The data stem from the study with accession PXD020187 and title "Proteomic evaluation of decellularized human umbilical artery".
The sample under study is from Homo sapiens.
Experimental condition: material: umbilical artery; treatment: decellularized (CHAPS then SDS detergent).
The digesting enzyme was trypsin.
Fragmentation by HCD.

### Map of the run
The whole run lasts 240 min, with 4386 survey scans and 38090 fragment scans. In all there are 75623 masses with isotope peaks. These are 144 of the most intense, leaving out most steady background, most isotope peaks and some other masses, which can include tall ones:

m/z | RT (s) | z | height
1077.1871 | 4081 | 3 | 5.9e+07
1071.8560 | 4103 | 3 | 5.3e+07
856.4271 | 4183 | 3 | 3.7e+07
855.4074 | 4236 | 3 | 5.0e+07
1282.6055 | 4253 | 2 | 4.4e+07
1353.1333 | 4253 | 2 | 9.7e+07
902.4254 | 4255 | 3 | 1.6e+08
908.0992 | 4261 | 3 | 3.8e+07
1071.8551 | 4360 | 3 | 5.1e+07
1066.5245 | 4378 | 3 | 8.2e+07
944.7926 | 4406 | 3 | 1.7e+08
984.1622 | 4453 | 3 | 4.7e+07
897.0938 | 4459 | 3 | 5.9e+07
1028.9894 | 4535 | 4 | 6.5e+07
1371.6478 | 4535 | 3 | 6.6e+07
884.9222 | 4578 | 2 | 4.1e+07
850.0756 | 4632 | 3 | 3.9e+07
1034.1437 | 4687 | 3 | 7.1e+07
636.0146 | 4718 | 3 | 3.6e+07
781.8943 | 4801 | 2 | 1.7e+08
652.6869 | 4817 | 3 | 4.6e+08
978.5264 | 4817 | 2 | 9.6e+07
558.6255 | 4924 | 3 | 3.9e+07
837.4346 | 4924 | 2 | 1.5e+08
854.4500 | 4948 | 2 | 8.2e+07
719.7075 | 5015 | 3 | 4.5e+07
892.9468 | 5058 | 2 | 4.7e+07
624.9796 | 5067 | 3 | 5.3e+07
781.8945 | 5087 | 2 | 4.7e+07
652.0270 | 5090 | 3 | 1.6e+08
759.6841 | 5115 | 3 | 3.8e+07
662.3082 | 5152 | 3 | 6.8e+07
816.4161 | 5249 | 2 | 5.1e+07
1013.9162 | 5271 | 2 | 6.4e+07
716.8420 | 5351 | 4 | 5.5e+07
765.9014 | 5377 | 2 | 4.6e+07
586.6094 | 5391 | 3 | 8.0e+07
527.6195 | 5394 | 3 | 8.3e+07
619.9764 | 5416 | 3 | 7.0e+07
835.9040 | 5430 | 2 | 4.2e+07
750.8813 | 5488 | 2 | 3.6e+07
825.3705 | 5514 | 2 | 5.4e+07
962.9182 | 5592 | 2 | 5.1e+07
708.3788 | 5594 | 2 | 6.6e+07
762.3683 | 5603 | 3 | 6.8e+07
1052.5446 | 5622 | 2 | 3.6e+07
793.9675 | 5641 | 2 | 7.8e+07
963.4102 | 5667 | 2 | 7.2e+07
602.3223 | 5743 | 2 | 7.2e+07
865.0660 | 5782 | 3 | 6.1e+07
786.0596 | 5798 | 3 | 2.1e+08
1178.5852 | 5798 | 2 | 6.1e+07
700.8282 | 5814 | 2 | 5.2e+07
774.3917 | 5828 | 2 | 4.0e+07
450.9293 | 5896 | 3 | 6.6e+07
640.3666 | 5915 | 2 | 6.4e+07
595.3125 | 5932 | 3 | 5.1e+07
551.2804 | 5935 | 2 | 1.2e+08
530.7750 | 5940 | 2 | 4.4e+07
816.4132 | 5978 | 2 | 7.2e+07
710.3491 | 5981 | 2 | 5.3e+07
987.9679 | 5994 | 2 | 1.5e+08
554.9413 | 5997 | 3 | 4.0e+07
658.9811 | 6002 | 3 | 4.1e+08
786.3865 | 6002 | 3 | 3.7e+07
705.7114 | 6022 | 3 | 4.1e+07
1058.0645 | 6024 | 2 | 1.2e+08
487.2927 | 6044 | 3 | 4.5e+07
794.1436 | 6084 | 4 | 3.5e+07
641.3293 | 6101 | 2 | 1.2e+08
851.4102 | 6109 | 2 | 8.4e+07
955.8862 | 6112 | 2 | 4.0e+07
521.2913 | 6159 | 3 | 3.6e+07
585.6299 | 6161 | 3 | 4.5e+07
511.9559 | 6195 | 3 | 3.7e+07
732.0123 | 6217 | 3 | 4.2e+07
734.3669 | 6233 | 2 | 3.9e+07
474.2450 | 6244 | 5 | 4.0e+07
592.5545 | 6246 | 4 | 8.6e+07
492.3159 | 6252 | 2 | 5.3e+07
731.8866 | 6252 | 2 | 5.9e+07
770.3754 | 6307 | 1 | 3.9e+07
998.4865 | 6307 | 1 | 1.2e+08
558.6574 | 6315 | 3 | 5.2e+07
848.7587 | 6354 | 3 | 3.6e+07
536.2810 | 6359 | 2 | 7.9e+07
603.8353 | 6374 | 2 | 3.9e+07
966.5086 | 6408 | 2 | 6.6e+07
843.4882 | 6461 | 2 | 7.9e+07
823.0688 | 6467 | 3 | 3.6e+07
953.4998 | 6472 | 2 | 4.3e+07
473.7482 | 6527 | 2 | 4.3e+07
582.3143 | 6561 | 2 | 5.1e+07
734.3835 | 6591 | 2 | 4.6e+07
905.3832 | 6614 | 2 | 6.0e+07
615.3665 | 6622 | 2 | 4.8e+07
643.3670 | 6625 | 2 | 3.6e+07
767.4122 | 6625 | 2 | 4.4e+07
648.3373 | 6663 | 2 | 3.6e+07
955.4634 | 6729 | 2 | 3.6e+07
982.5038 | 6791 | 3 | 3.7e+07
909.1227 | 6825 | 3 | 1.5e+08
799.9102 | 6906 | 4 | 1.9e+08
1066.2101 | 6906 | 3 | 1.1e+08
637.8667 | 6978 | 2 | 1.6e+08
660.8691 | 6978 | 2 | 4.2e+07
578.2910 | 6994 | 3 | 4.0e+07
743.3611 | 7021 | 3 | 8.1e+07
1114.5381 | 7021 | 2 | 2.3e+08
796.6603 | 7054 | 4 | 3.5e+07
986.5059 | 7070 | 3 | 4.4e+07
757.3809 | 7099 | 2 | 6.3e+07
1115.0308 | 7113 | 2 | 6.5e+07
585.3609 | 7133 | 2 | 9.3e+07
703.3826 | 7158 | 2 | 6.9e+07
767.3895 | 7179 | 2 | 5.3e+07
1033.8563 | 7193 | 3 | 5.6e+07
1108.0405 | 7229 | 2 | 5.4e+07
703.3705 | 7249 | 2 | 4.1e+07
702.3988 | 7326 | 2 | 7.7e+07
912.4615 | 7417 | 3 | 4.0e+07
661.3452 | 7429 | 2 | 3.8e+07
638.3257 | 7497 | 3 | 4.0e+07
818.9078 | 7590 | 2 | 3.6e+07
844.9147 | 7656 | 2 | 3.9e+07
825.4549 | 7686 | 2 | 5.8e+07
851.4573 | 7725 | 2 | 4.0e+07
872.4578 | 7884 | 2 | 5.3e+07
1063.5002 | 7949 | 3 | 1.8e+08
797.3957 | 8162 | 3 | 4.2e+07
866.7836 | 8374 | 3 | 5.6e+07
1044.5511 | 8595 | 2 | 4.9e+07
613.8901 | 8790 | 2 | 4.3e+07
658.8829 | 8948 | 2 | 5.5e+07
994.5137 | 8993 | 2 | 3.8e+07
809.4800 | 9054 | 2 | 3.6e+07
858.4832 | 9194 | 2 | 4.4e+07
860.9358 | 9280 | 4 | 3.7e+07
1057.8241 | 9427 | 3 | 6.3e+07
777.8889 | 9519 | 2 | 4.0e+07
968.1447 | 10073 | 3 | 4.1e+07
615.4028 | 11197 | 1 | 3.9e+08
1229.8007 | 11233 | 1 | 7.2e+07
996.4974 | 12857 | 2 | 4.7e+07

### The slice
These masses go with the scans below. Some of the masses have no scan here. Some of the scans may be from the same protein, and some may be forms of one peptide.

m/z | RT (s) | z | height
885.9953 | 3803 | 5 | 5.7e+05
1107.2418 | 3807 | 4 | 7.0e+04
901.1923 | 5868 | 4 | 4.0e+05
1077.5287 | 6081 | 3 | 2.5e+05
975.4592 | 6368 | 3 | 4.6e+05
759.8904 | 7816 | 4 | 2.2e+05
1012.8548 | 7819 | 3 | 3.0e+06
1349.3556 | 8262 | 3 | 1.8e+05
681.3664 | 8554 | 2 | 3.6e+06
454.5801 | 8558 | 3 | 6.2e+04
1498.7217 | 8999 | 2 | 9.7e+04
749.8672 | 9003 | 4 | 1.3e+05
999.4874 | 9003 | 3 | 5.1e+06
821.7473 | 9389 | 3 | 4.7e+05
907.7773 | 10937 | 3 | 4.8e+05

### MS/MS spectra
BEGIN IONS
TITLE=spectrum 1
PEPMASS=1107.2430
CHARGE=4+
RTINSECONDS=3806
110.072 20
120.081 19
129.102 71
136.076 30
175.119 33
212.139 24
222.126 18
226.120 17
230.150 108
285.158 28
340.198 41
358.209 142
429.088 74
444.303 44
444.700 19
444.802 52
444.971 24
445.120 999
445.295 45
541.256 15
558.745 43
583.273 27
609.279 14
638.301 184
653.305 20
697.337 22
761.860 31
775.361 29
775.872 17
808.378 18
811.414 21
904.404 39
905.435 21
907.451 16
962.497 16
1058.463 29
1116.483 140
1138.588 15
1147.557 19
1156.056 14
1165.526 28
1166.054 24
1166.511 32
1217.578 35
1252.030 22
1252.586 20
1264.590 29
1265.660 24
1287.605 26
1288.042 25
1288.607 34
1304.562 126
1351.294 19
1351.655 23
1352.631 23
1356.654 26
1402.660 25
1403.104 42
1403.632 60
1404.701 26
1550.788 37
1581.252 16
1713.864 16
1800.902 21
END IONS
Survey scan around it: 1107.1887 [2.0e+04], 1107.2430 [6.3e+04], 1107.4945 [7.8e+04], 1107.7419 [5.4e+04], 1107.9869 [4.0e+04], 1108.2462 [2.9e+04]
Assignments: imm H = 110.07, imm F = 120.08, imm Y = 136.08, y1 = 175.12, b2-H2O = 212.14, QP internal = 226.12, b2 = 230.15, b3-H2O = 340.20, b3 = 358.21, y5 = 541.26, y10^2+ = 558.75, y11^2+ = 609.28, y6 = 638.30, b12^2+ = 697.34, b13^2+ = 761.86, y7 = 775.36, y8 = 904.40, y10 = 1116.48, b10-H2O = 1147.56, y23^2+ = 1252.03, y12 = 1304.56, y13 = 1403.63
Interpretation: TKQPQENTTHVEEVTEAGDSEGEQSYFVSTPDEHPGGHDR at M+1 [80%] / TKQPQENTTHVEEVTEAGDSEGEQ(+0.98)SYFVSTPDEHPGGHDR [10%]
The 1 Da shift has two readings: isotope or deamidation.

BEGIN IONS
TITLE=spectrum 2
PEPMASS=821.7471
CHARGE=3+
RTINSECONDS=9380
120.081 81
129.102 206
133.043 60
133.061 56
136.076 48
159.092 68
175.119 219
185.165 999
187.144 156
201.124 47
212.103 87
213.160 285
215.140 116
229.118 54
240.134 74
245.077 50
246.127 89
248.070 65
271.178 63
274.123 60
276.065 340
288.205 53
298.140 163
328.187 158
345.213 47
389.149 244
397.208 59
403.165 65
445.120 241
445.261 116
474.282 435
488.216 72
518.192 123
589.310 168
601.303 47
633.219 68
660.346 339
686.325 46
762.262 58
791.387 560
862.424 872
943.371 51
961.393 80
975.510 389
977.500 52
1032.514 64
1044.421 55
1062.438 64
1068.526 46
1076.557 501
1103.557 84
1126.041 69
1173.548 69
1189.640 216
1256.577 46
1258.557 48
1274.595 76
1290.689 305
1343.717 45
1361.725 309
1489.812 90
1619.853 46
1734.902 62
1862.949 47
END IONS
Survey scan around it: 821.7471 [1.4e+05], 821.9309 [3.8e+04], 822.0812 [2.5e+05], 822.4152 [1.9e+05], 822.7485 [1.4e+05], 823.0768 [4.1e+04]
Assignments: imm C(cam) = 133.04, imm W = 159.09, y1 = 175.12, a2 = 185.17, TL-CO internal = 187.14, ID-CO internal = 201.12, b2 = 213.16, TL internal = 215.14, ID internal = 229.12, ED internal = 245.08, C(+57.02)L-CO internal = 246.13, DC(+57.02)-CO internal = 248.07, y2-NH3 = 271.18, C(+57.02)L internal = 274.12, DC(+57.02) internal = 276.07, y2 = 288.21, b3 = 328.19, IDC(+57.02) internal = 389.15, C(+57.02)LE internal = 403.17, y3 = 474.28, b4 = 488.22, DC(+57.02)LE internal = 518.19, y4 = 589.31, b5 = 601.30, y5 = 660.35, y6 = 791.39, y7 = 862.42, y8 = 975.51, y18^2+ = 1068.53, y9 = 1076.56, y19^2+ = 1126.04, b10 = 1173.55, y10 = 1189.64, b11-H2O = 1256.58, b11 = 1274.60, y11 = 1290.69, y12-H2O = 1343.72, y12 = 1361.73, y13 = 1489.81, y16 = 1862.95
Interpretation: VIDC(+57.02)LEDEKATLTLAMADWLR [99%]

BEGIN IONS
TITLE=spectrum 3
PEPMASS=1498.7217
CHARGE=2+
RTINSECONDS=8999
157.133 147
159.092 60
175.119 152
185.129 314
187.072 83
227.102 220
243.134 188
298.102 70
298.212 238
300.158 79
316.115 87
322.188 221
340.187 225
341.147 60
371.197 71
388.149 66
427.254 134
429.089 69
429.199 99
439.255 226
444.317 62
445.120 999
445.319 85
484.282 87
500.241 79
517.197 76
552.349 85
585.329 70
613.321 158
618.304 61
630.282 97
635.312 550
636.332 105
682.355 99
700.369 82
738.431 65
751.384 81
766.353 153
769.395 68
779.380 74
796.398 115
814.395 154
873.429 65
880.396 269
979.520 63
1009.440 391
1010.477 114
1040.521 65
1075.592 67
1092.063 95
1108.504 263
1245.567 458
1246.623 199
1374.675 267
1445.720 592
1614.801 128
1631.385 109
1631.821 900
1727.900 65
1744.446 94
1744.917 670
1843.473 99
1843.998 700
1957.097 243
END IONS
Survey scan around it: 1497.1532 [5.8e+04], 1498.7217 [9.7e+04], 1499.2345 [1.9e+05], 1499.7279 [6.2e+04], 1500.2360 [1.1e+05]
Assignments: a2 = 157.13, imm W = 159.09, y1 = 175.12, b2 = 185.13, EGE-H2O internal = 298.10, b3 = 298.21, LEG internal = 300.16, EGE internal = 316.12, y2 = 322.19, PEI internal = 340.19, NPE internal = 341.15, GESN internal = 388.15, b4 = 427.25, LEGE internal = 429.20, PEIV internal = 439.26, b5 = 484.28, a6 = 585.33, b6 = 613.32, y5 = 635.31, y6 = 766.35, b8 = 814.40, y7 = 880.40, y8 = 1009.44, y9 = 1108.50, y10 = 1245.57
Interpretation: ALLEGESNPEIVIWAEHVENMPSEFR [99%]

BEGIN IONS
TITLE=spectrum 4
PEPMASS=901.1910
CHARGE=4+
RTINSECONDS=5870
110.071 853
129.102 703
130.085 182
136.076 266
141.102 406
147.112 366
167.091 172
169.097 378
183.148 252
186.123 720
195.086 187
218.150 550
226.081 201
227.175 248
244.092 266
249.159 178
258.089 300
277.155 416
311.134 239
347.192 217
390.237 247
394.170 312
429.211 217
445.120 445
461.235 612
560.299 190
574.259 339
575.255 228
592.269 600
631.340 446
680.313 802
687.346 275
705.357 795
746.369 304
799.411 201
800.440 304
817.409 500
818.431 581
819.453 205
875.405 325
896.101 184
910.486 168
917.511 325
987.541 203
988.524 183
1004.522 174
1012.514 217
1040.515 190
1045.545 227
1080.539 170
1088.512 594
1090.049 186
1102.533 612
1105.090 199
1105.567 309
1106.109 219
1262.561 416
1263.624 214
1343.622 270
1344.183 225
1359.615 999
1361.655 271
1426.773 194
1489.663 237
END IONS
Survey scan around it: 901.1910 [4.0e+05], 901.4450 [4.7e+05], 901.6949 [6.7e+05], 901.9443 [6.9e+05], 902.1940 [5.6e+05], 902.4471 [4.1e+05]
Assignments: imm H = 110.07, y1-H2O = 129.10, y1-NH3 = 130.09, imm Y = 136.08, y1 = 147.11, GH-CO internal = 167.09, GH internal = 195.09, y2 = 218.15, b2-H2O = 226.08, LI internal = 227.18, b2 = 244.09, YL-CO internal = 249.16, PC(+57.02) internal = 258.09, YL internal = 277.16, y3 = 347.19, YLI internal = 390.24, b3 = 429.21, y4 = 461.24, y5 = 560.30, b4-H2O = 574.26, b4-NH3 = 575.26, b4 = 592.27, y6 = 631.34, y13^2+ = 680.31, b5-H2O = 687.35, b5 = 705.36, y7 = 746.37, b6-H2O = 800.44, b6 = 818.43, y8 = 875.41, b7 = 917.51, y20^2+ = 1088.51, y11 = 1102.53, y12 = 1262.56, y13 = 1359.62
Interpretation: ENK(+57.02)YLIVVTDGHPLEGYKEPC(+57.02)GGLEDAVNEAK [75%]

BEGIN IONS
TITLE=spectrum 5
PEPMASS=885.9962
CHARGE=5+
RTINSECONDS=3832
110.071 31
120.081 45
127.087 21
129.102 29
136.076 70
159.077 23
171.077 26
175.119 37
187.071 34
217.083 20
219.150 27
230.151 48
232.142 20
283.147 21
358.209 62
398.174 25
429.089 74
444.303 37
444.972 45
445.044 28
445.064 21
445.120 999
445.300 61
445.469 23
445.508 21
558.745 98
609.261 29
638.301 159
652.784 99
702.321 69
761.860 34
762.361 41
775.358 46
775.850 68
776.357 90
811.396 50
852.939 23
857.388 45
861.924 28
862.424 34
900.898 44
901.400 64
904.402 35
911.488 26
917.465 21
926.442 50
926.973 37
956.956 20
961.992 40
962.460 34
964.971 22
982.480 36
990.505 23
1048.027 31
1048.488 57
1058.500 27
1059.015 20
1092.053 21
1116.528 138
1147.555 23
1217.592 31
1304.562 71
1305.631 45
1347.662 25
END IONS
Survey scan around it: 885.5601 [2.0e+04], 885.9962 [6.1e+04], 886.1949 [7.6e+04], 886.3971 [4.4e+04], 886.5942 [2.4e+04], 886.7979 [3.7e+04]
Assignments: imm H = 110.07, imm F = 120.08, imm Y = 136.08, y1 = 175.12, b2 = 230.15, b3 = 358.21, SYF internal = 398.17, y10^2+ = 558.75, y11^2+ = 609.26, y6 = 638.30, y12^2+ = 652.78, y13^2+ = 702.32, b13^2+ = 761.86, b13^2+ 13C = 762.36, y7 = 775.36, y14^2+ = 775.85, y14^2+ 13C = 776.36, b14^2+ = 811.40, y15^2+ = 857.39, b15^2+ = 861.92, b15^2+ 13C = 862.42, y16^2+ = 900.90, y16^2+ 13C = 901.40, y8 = 904.40, b16^2+ = 926.44, b10-H2O = 1147.56, y12 = 1304.56
Interpretation: TKQPQENTTHVEEVTEAGDSEGEQSYFVSTPDEHPGGHDR at M+1 [90%]

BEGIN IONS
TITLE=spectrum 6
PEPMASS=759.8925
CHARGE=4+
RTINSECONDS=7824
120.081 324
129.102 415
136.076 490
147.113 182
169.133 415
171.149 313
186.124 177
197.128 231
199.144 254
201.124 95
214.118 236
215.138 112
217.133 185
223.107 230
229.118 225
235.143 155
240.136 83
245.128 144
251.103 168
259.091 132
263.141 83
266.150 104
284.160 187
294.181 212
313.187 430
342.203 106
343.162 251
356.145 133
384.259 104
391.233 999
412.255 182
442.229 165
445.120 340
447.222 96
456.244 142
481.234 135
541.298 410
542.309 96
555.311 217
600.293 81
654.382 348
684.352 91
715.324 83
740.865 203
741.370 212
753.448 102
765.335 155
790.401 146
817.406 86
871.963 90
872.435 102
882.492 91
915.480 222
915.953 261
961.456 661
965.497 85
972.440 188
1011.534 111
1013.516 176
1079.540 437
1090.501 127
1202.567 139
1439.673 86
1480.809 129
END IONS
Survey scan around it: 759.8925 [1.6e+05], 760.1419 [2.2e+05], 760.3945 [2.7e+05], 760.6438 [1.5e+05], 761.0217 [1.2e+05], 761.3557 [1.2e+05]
Assignments: imm F = 120.08, y1-H2O = 129.10, imm Y = 136.08, y1 = 147.11, PV-CO internal = 169.13, a2 = 171.15, VN-CO internal = 186.12, PV internal = 197.13, b2 = 199.14, VE-CO internal = 201.12, VN internal = 214.12, PF-CO internal = 217.13, SY-CO internal = 223.11, VE internal = 229.12, YV-CO internal = 235.14, PF internal = 245.13, SY internal = 251.10, EE internal = 259.09, YV internal = 263.14, PVS-H2O internal = 266.15, PVS internal = 284.16, y2 = 294.18, b3 = 313.19, VEI internal = 342.20, NVE internal = 343.16, EEP internal = 356.15, a4 = 384.26, y3 = 391.23, b4 = 412.26, VNVE internal = 442.23, PVSY internal = 447.22, NVEI internal = 456.24, b5 = 541.30, b5 13C = 542.31, b6 = 654.38, y13^2+ = 740.87, y13^2+ 13C = 741.37, b7 = 753.45, y14^2+ = 790.40, b8 = 882.49, b9 = 1011.53, y18^2+ = 1013.52, y9 = 1079.54
Interpretation: VVNVEIVEEPVSYVSGEKPEEFSVPFK [99%]

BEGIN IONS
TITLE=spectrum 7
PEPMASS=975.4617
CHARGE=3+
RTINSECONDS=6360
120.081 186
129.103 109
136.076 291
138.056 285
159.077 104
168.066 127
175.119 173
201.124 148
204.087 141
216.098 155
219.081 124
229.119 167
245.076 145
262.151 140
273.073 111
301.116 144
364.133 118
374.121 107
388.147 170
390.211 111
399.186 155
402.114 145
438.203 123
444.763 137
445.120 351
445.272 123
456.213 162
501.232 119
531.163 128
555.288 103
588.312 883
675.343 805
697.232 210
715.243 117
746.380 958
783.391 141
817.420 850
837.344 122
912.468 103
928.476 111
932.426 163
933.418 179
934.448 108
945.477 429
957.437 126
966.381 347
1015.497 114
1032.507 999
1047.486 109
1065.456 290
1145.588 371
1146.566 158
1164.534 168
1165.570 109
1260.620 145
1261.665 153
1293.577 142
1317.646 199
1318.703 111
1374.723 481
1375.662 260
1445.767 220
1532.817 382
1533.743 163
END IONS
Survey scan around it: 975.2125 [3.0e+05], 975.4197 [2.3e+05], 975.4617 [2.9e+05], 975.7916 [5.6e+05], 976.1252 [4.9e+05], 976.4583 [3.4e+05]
Assignments: imm Y = 136.08, SA internal = 159.08, y1 = 175.12, LS internal = 201.12, SQ internal = 216.10, b2 = 219.08, EV internal = 229.12, y2 = 262.15, AGGD internal = 301.12, b3-H2O = 364.13, y4 = 390.21, PTAE internal = 399.19, y6 = 588.31, y7 = 675.34, y8 = 746.38, y9 = 817.42, b8 = 837.34, y10 = 945.48, b9 = 966.38, y11 = 1032.51, b10 = 1065.46, y12 = 1145.59, b11 = 1164.53, y13 = 1260.62, b12 = 1293.58, y14 = 1317.65
Interpretation: MSYEGPTAEVVEVSAGGDLSQAASPTGASR [99%]

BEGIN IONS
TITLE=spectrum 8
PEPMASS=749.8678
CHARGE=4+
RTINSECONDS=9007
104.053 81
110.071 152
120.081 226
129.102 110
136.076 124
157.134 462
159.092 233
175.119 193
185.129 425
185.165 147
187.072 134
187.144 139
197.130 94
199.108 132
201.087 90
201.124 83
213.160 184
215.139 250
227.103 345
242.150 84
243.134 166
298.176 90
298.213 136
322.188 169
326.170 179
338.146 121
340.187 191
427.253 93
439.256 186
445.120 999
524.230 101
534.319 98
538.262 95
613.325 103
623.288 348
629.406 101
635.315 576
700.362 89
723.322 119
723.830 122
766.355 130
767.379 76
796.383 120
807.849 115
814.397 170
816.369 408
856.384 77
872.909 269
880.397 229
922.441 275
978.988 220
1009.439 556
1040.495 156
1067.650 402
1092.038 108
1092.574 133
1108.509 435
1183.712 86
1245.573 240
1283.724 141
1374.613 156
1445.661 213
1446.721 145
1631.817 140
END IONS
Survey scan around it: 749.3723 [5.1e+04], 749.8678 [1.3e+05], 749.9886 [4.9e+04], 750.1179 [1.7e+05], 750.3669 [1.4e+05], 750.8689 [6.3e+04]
The same neutral mass as scan 3, at another charge and at about the same time. The peaks in common include that scan's y1, y2, y5, y6, y7, y8, y9 and y10.
Assignments: imm M = 104.05, imm H = 110.07, imm F = 120.08, a2 = 157.13, imm W = 159.09, y1 = 175.12, b2 = 185.13, IV-CO internal = 185.17, EG internal = 187.07, PE-CO internal = 199.11, AE internal = 201.09, IV internal = 213.16, LE-CO internal = 215.14, PE internal = 227.10, LE internal = 243.13, b3 = 298.21, y2 = 322.19, AEH internal = 338.15, PEI internal = 340.19, b4 = 427.25, PEIV internal = 439.26, WAEH internal = 524.23, y4 = 538.26, b6 = 613.33, y10^2+ = 623.29, y5 = 635.32, y12^2+ = 723.32, y12^2+ 13C = 723.83, y6 = 766.36, b8-H2O = 796.38, y13-NH3^2+ = 807.85, b8 = 814.40, y13^2+ = 816.37, y14^2+ = 872.91, y7 = 880.40, y15^2+ = 922.44, y16^2+ = 978.99, y8 = 1009.44, b10 = 1040.50, y18^2+ = 1092.04, y9 = 1108.51, y10 = 1245.57, y11 = 1374.61, y12 = 1445.66
Interpretation: ALLEGESNPEIVIWAEHVENMPSEFR [99%]

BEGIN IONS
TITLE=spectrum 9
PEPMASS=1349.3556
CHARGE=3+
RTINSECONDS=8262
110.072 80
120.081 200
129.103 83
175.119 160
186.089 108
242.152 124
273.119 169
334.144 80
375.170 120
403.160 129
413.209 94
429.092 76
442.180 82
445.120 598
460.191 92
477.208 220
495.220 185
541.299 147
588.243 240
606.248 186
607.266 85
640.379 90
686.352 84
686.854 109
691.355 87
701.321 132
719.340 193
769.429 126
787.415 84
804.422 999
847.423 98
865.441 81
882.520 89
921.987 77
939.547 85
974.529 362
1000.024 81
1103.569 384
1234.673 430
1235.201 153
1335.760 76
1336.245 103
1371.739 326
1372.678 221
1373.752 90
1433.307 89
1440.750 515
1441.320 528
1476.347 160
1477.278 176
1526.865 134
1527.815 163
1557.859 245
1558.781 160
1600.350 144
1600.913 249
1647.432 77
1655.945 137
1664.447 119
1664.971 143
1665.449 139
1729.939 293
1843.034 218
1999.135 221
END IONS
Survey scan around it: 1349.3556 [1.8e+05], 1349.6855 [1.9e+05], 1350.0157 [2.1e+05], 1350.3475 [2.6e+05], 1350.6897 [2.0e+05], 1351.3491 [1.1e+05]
Assignments: imm H = 110.07, imm F = 120.08, y1 = 175.12, GQ internal = 186.09, QI internal = 242.15, SGQ internal = 273.12, b3 = 334.14, b4-H2O = 403.16, PLSD internal = 413.21, b5-H2O = 460.19, PLSDK internal = 541.30, b6-H2O = 588.24, b6 = 606.25, PLSDKV internal = 640.38, y13^2+ = 686.35, y13^2+ 13C = 686.85, a7 = 691.36, b7-H2O = 701.32, b7 = 719.34, y8-NH3 = 787.42, y8 = 804.42, b8 = 847.42, y17^2+ = 865.44, y18^2+ = 921.99, y10 = 974.53, y20^2+ = 1000.02, y11 = 1103.57, y24^2+ = 1234.67, y13 = 1371.74, y28^2+ = 1440.75, y30^2+ = 1526.87, b29-H2O^2+ = 1527.82, y31^2+ = 1600.35
Interpretation: EGFSGQIQFTAPLSDKVELGVIGDSVHMEGLPGSSTSIR [90%]

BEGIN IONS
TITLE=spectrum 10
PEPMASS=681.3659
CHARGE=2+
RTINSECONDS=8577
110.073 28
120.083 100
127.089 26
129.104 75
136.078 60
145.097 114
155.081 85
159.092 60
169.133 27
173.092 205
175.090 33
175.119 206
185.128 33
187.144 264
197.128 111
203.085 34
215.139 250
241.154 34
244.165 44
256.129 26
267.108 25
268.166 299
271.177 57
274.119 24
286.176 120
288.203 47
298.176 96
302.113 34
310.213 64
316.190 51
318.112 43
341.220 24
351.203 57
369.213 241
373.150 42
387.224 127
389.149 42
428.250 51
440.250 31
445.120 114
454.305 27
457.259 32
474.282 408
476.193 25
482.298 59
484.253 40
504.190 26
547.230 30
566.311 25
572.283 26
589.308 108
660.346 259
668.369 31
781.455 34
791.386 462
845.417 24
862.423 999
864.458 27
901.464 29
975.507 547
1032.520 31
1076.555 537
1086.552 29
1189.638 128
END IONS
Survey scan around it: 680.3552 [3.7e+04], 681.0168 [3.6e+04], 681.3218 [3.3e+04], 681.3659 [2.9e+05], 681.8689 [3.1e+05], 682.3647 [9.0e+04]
Against scan 2, the neutral mass is about 1101.50 Da lighter. Shared peaks include that scan's y3, y4, y5, y6, y7, y8, y9 and y10. Moved by the same mass: that scan's b11 to 173.09 (b2 here).
Assignments: a2 = 145.10, b2-H2O = 155.08, imm W = 159.09, b2 = 173.09, AM-CO internal = 175.09, y1 = 175.12, LA internal = 185.13, TL-CO internal = 187.14, TL-H2O internal = 197.13, AM internal = 203.09, TL internal = 215.14, b3-H2O = 268.17, y2-NH3 = 271.18, AMA internal = 274.12, b3 = 286.18, y2 = 288.20, TLT-H2O internal = 298.18, DW internal = 302.11, TLT internal = 316.19, MAD internal = 318.11, b4-H2O = 369.21, ADW internal = 373.15, b4 = 387.22, AMAD internal = 389.15, y3-NH3 = 457.26, y3 = 474.28, b5-H2O = 482.30, MADW internal = 504.19, y4-NH3 = 572.28, y4 = 589.31, y5 = 660.35, y6 = 791.39, y7 = 862.42, y8 = 975.51, y9 = 1076.56, y10 = 1189.64
Interpretation: ATLTLAMADWLR [99%]

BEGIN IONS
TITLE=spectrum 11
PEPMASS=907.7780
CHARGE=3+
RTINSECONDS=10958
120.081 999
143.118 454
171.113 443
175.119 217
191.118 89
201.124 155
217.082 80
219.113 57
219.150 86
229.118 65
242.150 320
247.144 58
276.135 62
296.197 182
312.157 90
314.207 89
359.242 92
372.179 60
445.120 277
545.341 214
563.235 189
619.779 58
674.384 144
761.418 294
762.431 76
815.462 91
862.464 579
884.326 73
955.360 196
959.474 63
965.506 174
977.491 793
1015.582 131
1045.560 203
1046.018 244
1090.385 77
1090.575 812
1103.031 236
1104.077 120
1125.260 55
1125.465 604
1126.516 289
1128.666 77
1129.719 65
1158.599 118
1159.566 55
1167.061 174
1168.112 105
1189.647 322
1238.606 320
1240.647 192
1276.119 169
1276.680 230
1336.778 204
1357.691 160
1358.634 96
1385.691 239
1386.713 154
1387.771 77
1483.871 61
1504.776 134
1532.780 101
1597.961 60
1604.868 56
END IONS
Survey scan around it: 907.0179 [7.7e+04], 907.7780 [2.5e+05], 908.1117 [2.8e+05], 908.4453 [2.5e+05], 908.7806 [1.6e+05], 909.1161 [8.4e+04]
Assignments: imm F = 120.08, a2 = 143.12, b2 = 171.11, y1 = 175.12, AF-CO internal = 191.12, DL-CO internal = 201.12, DT internal = 217.08, AF internal = 219.11, FV-CO internal = 219.15, DL internal = 229.12, b3 = 242.15, FV internal = 247.14, FQ internal = 276.14, PVD internal = 312.16, y3 = 359.24, y5 = 545.34, y6 = 674.38, y7 = 761.42, y7 13C = 762.43, y8 = 862.46, y9-H2O = 959.47, y9 = 977.49, y10 = 1090.58, y19^2+ = 1103.03, b10 = 1125.47, y20^2+ = 1167.06, y11 = 1189.65, y22^2+ = 1276.12
Interpretation: AVAFQDC(+57.02)PVDLFFVLDTSESVALR with a sodium ion in place of a proton (+21.982 Da) (unlocalised) [90%]

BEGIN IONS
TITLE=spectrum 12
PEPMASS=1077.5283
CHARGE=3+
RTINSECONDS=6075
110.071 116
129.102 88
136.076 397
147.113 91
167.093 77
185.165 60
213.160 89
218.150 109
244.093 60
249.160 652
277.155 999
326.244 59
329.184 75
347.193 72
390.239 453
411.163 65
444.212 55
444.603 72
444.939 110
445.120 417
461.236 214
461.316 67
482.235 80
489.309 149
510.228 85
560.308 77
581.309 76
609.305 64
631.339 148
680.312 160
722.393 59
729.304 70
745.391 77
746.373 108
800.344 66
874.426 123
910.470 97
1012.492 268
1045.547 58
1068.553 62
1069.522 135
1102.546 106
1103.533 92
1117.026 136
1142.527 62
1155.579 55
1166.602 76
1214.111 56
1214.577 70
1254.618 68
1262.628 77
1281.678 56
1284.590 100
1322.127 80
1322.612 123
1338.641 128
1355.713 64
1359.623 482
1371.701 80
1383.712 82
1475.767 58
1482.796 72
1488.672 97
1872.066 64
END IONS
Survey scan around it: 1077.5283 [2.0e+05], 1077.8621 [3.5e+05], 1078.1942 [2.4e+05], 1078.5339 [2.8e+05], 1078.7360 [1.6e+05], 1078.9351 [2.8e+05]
Assignments: imm H = 110.07, y1-H2O = 129.10, imm Y = 136.08, y1 = 147.11, IV-CO internal = 185.17, IV internal = 213.16, y2 = 218.15, NE internal = 244.09, a2 = 249.16, b2 = 277.16, LIV internal = 326.24, y3-H2O = 329.18, y3 = 347.19, b3 = 390.24, TDGH internal = 411.16, y4-NH3 = 444.21, y4 = 461.24, a4 = 461.32, b4 = 489.31, y5 = 560.31, y6 = 631.34, y13^2+ = 680.31, PLEGYK(+57.02) internal = 745.39, y7 = 746.37, y11 = 1102.55, y11 13C = 1103.53, y20^2+ = 1117.03, y24^2+ = 1322.13, y24^2+ 13C = 1322.61, y13 = 1359.62, y14 = 1488.67
Interpretation: YLIVVTDGHPLEGYK(+57.02)EPC(+57.02)GGLEDAVNEAK [65%]

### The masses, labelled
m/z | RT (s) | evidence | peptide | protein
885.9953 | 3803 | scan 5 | TKQPQENTTHVEEVTEAGDSEGEQSYFVSTPDEHPGGHDR at M+1 | SYNM
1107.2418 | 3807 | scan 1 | TKQPQENTTHVEEVTEAGDSEGEQSYFVSTPDEHPGGHDR at M+1 (uncertain) | SYNM
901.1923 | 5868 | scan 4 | ENK(+57.02)YLIVVTDGHPLEGYKEPC(+57.02)GGLEDAVNEAK (uncertain) | COL6A1, if the peptide is right
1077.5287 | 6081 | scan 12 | YLIVVTDGHPLEGYK(+57.02)EPC(+57.02)GGLEDAVNEAK (uncertain) | COL6A1, if the peptide is right
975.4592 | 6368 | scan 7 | MSYEGPTAEVVEVSAGGDLSQAASPTGASR | SYNM
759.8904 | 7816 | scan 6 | VVNVEIVEEPVSYVSGEKPEEFSVPFK | SYNM
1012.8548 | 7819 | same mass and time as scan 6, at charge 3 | VVNVEIVEEPVSYVSGEKPEEFSVPFK | SYNM
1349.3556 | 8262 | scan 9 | EGFSGQIQFTAPLSDKVELGVIGDSVHMEGLPGSSTSIR | SYNM
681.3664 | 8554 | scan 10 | ATLTLAMADWLR | SYNM
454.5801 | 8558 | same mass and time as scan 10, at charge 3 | ATLTLAMADWLR | SYNM
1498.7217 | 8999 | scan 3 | ALLEGESNPEIVIWAEHVENMPSEFR | SYNM
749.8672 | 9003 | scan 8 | ALLEGESNPEIVIWAEHVENMPSEFR | SYNM
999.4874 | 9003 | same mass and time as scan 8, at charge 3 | ALLEGESNPEIVIWAEHVENMPSEFR | SYNM
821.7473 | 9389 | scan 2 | VIDC(+57.02)LEDEKATLTLAMADWLR | SYNM
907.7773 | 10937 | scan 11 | AVAFQDC(+57.02)PVDLFFVLDTSESVALR plus a sodium ion in place of a proton (+21.982 Da), site not determined | COL6A1

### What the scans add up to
- Scans 1, 2, 3, 5, 6, 7, 8, 9 and 10: 7 peptides of Synemin (SYNM, O15061). These scans cover residues 272-292, 313-338, 743-769, 805-844, 1140-1169 and 1271-1309 of its 1565 residues.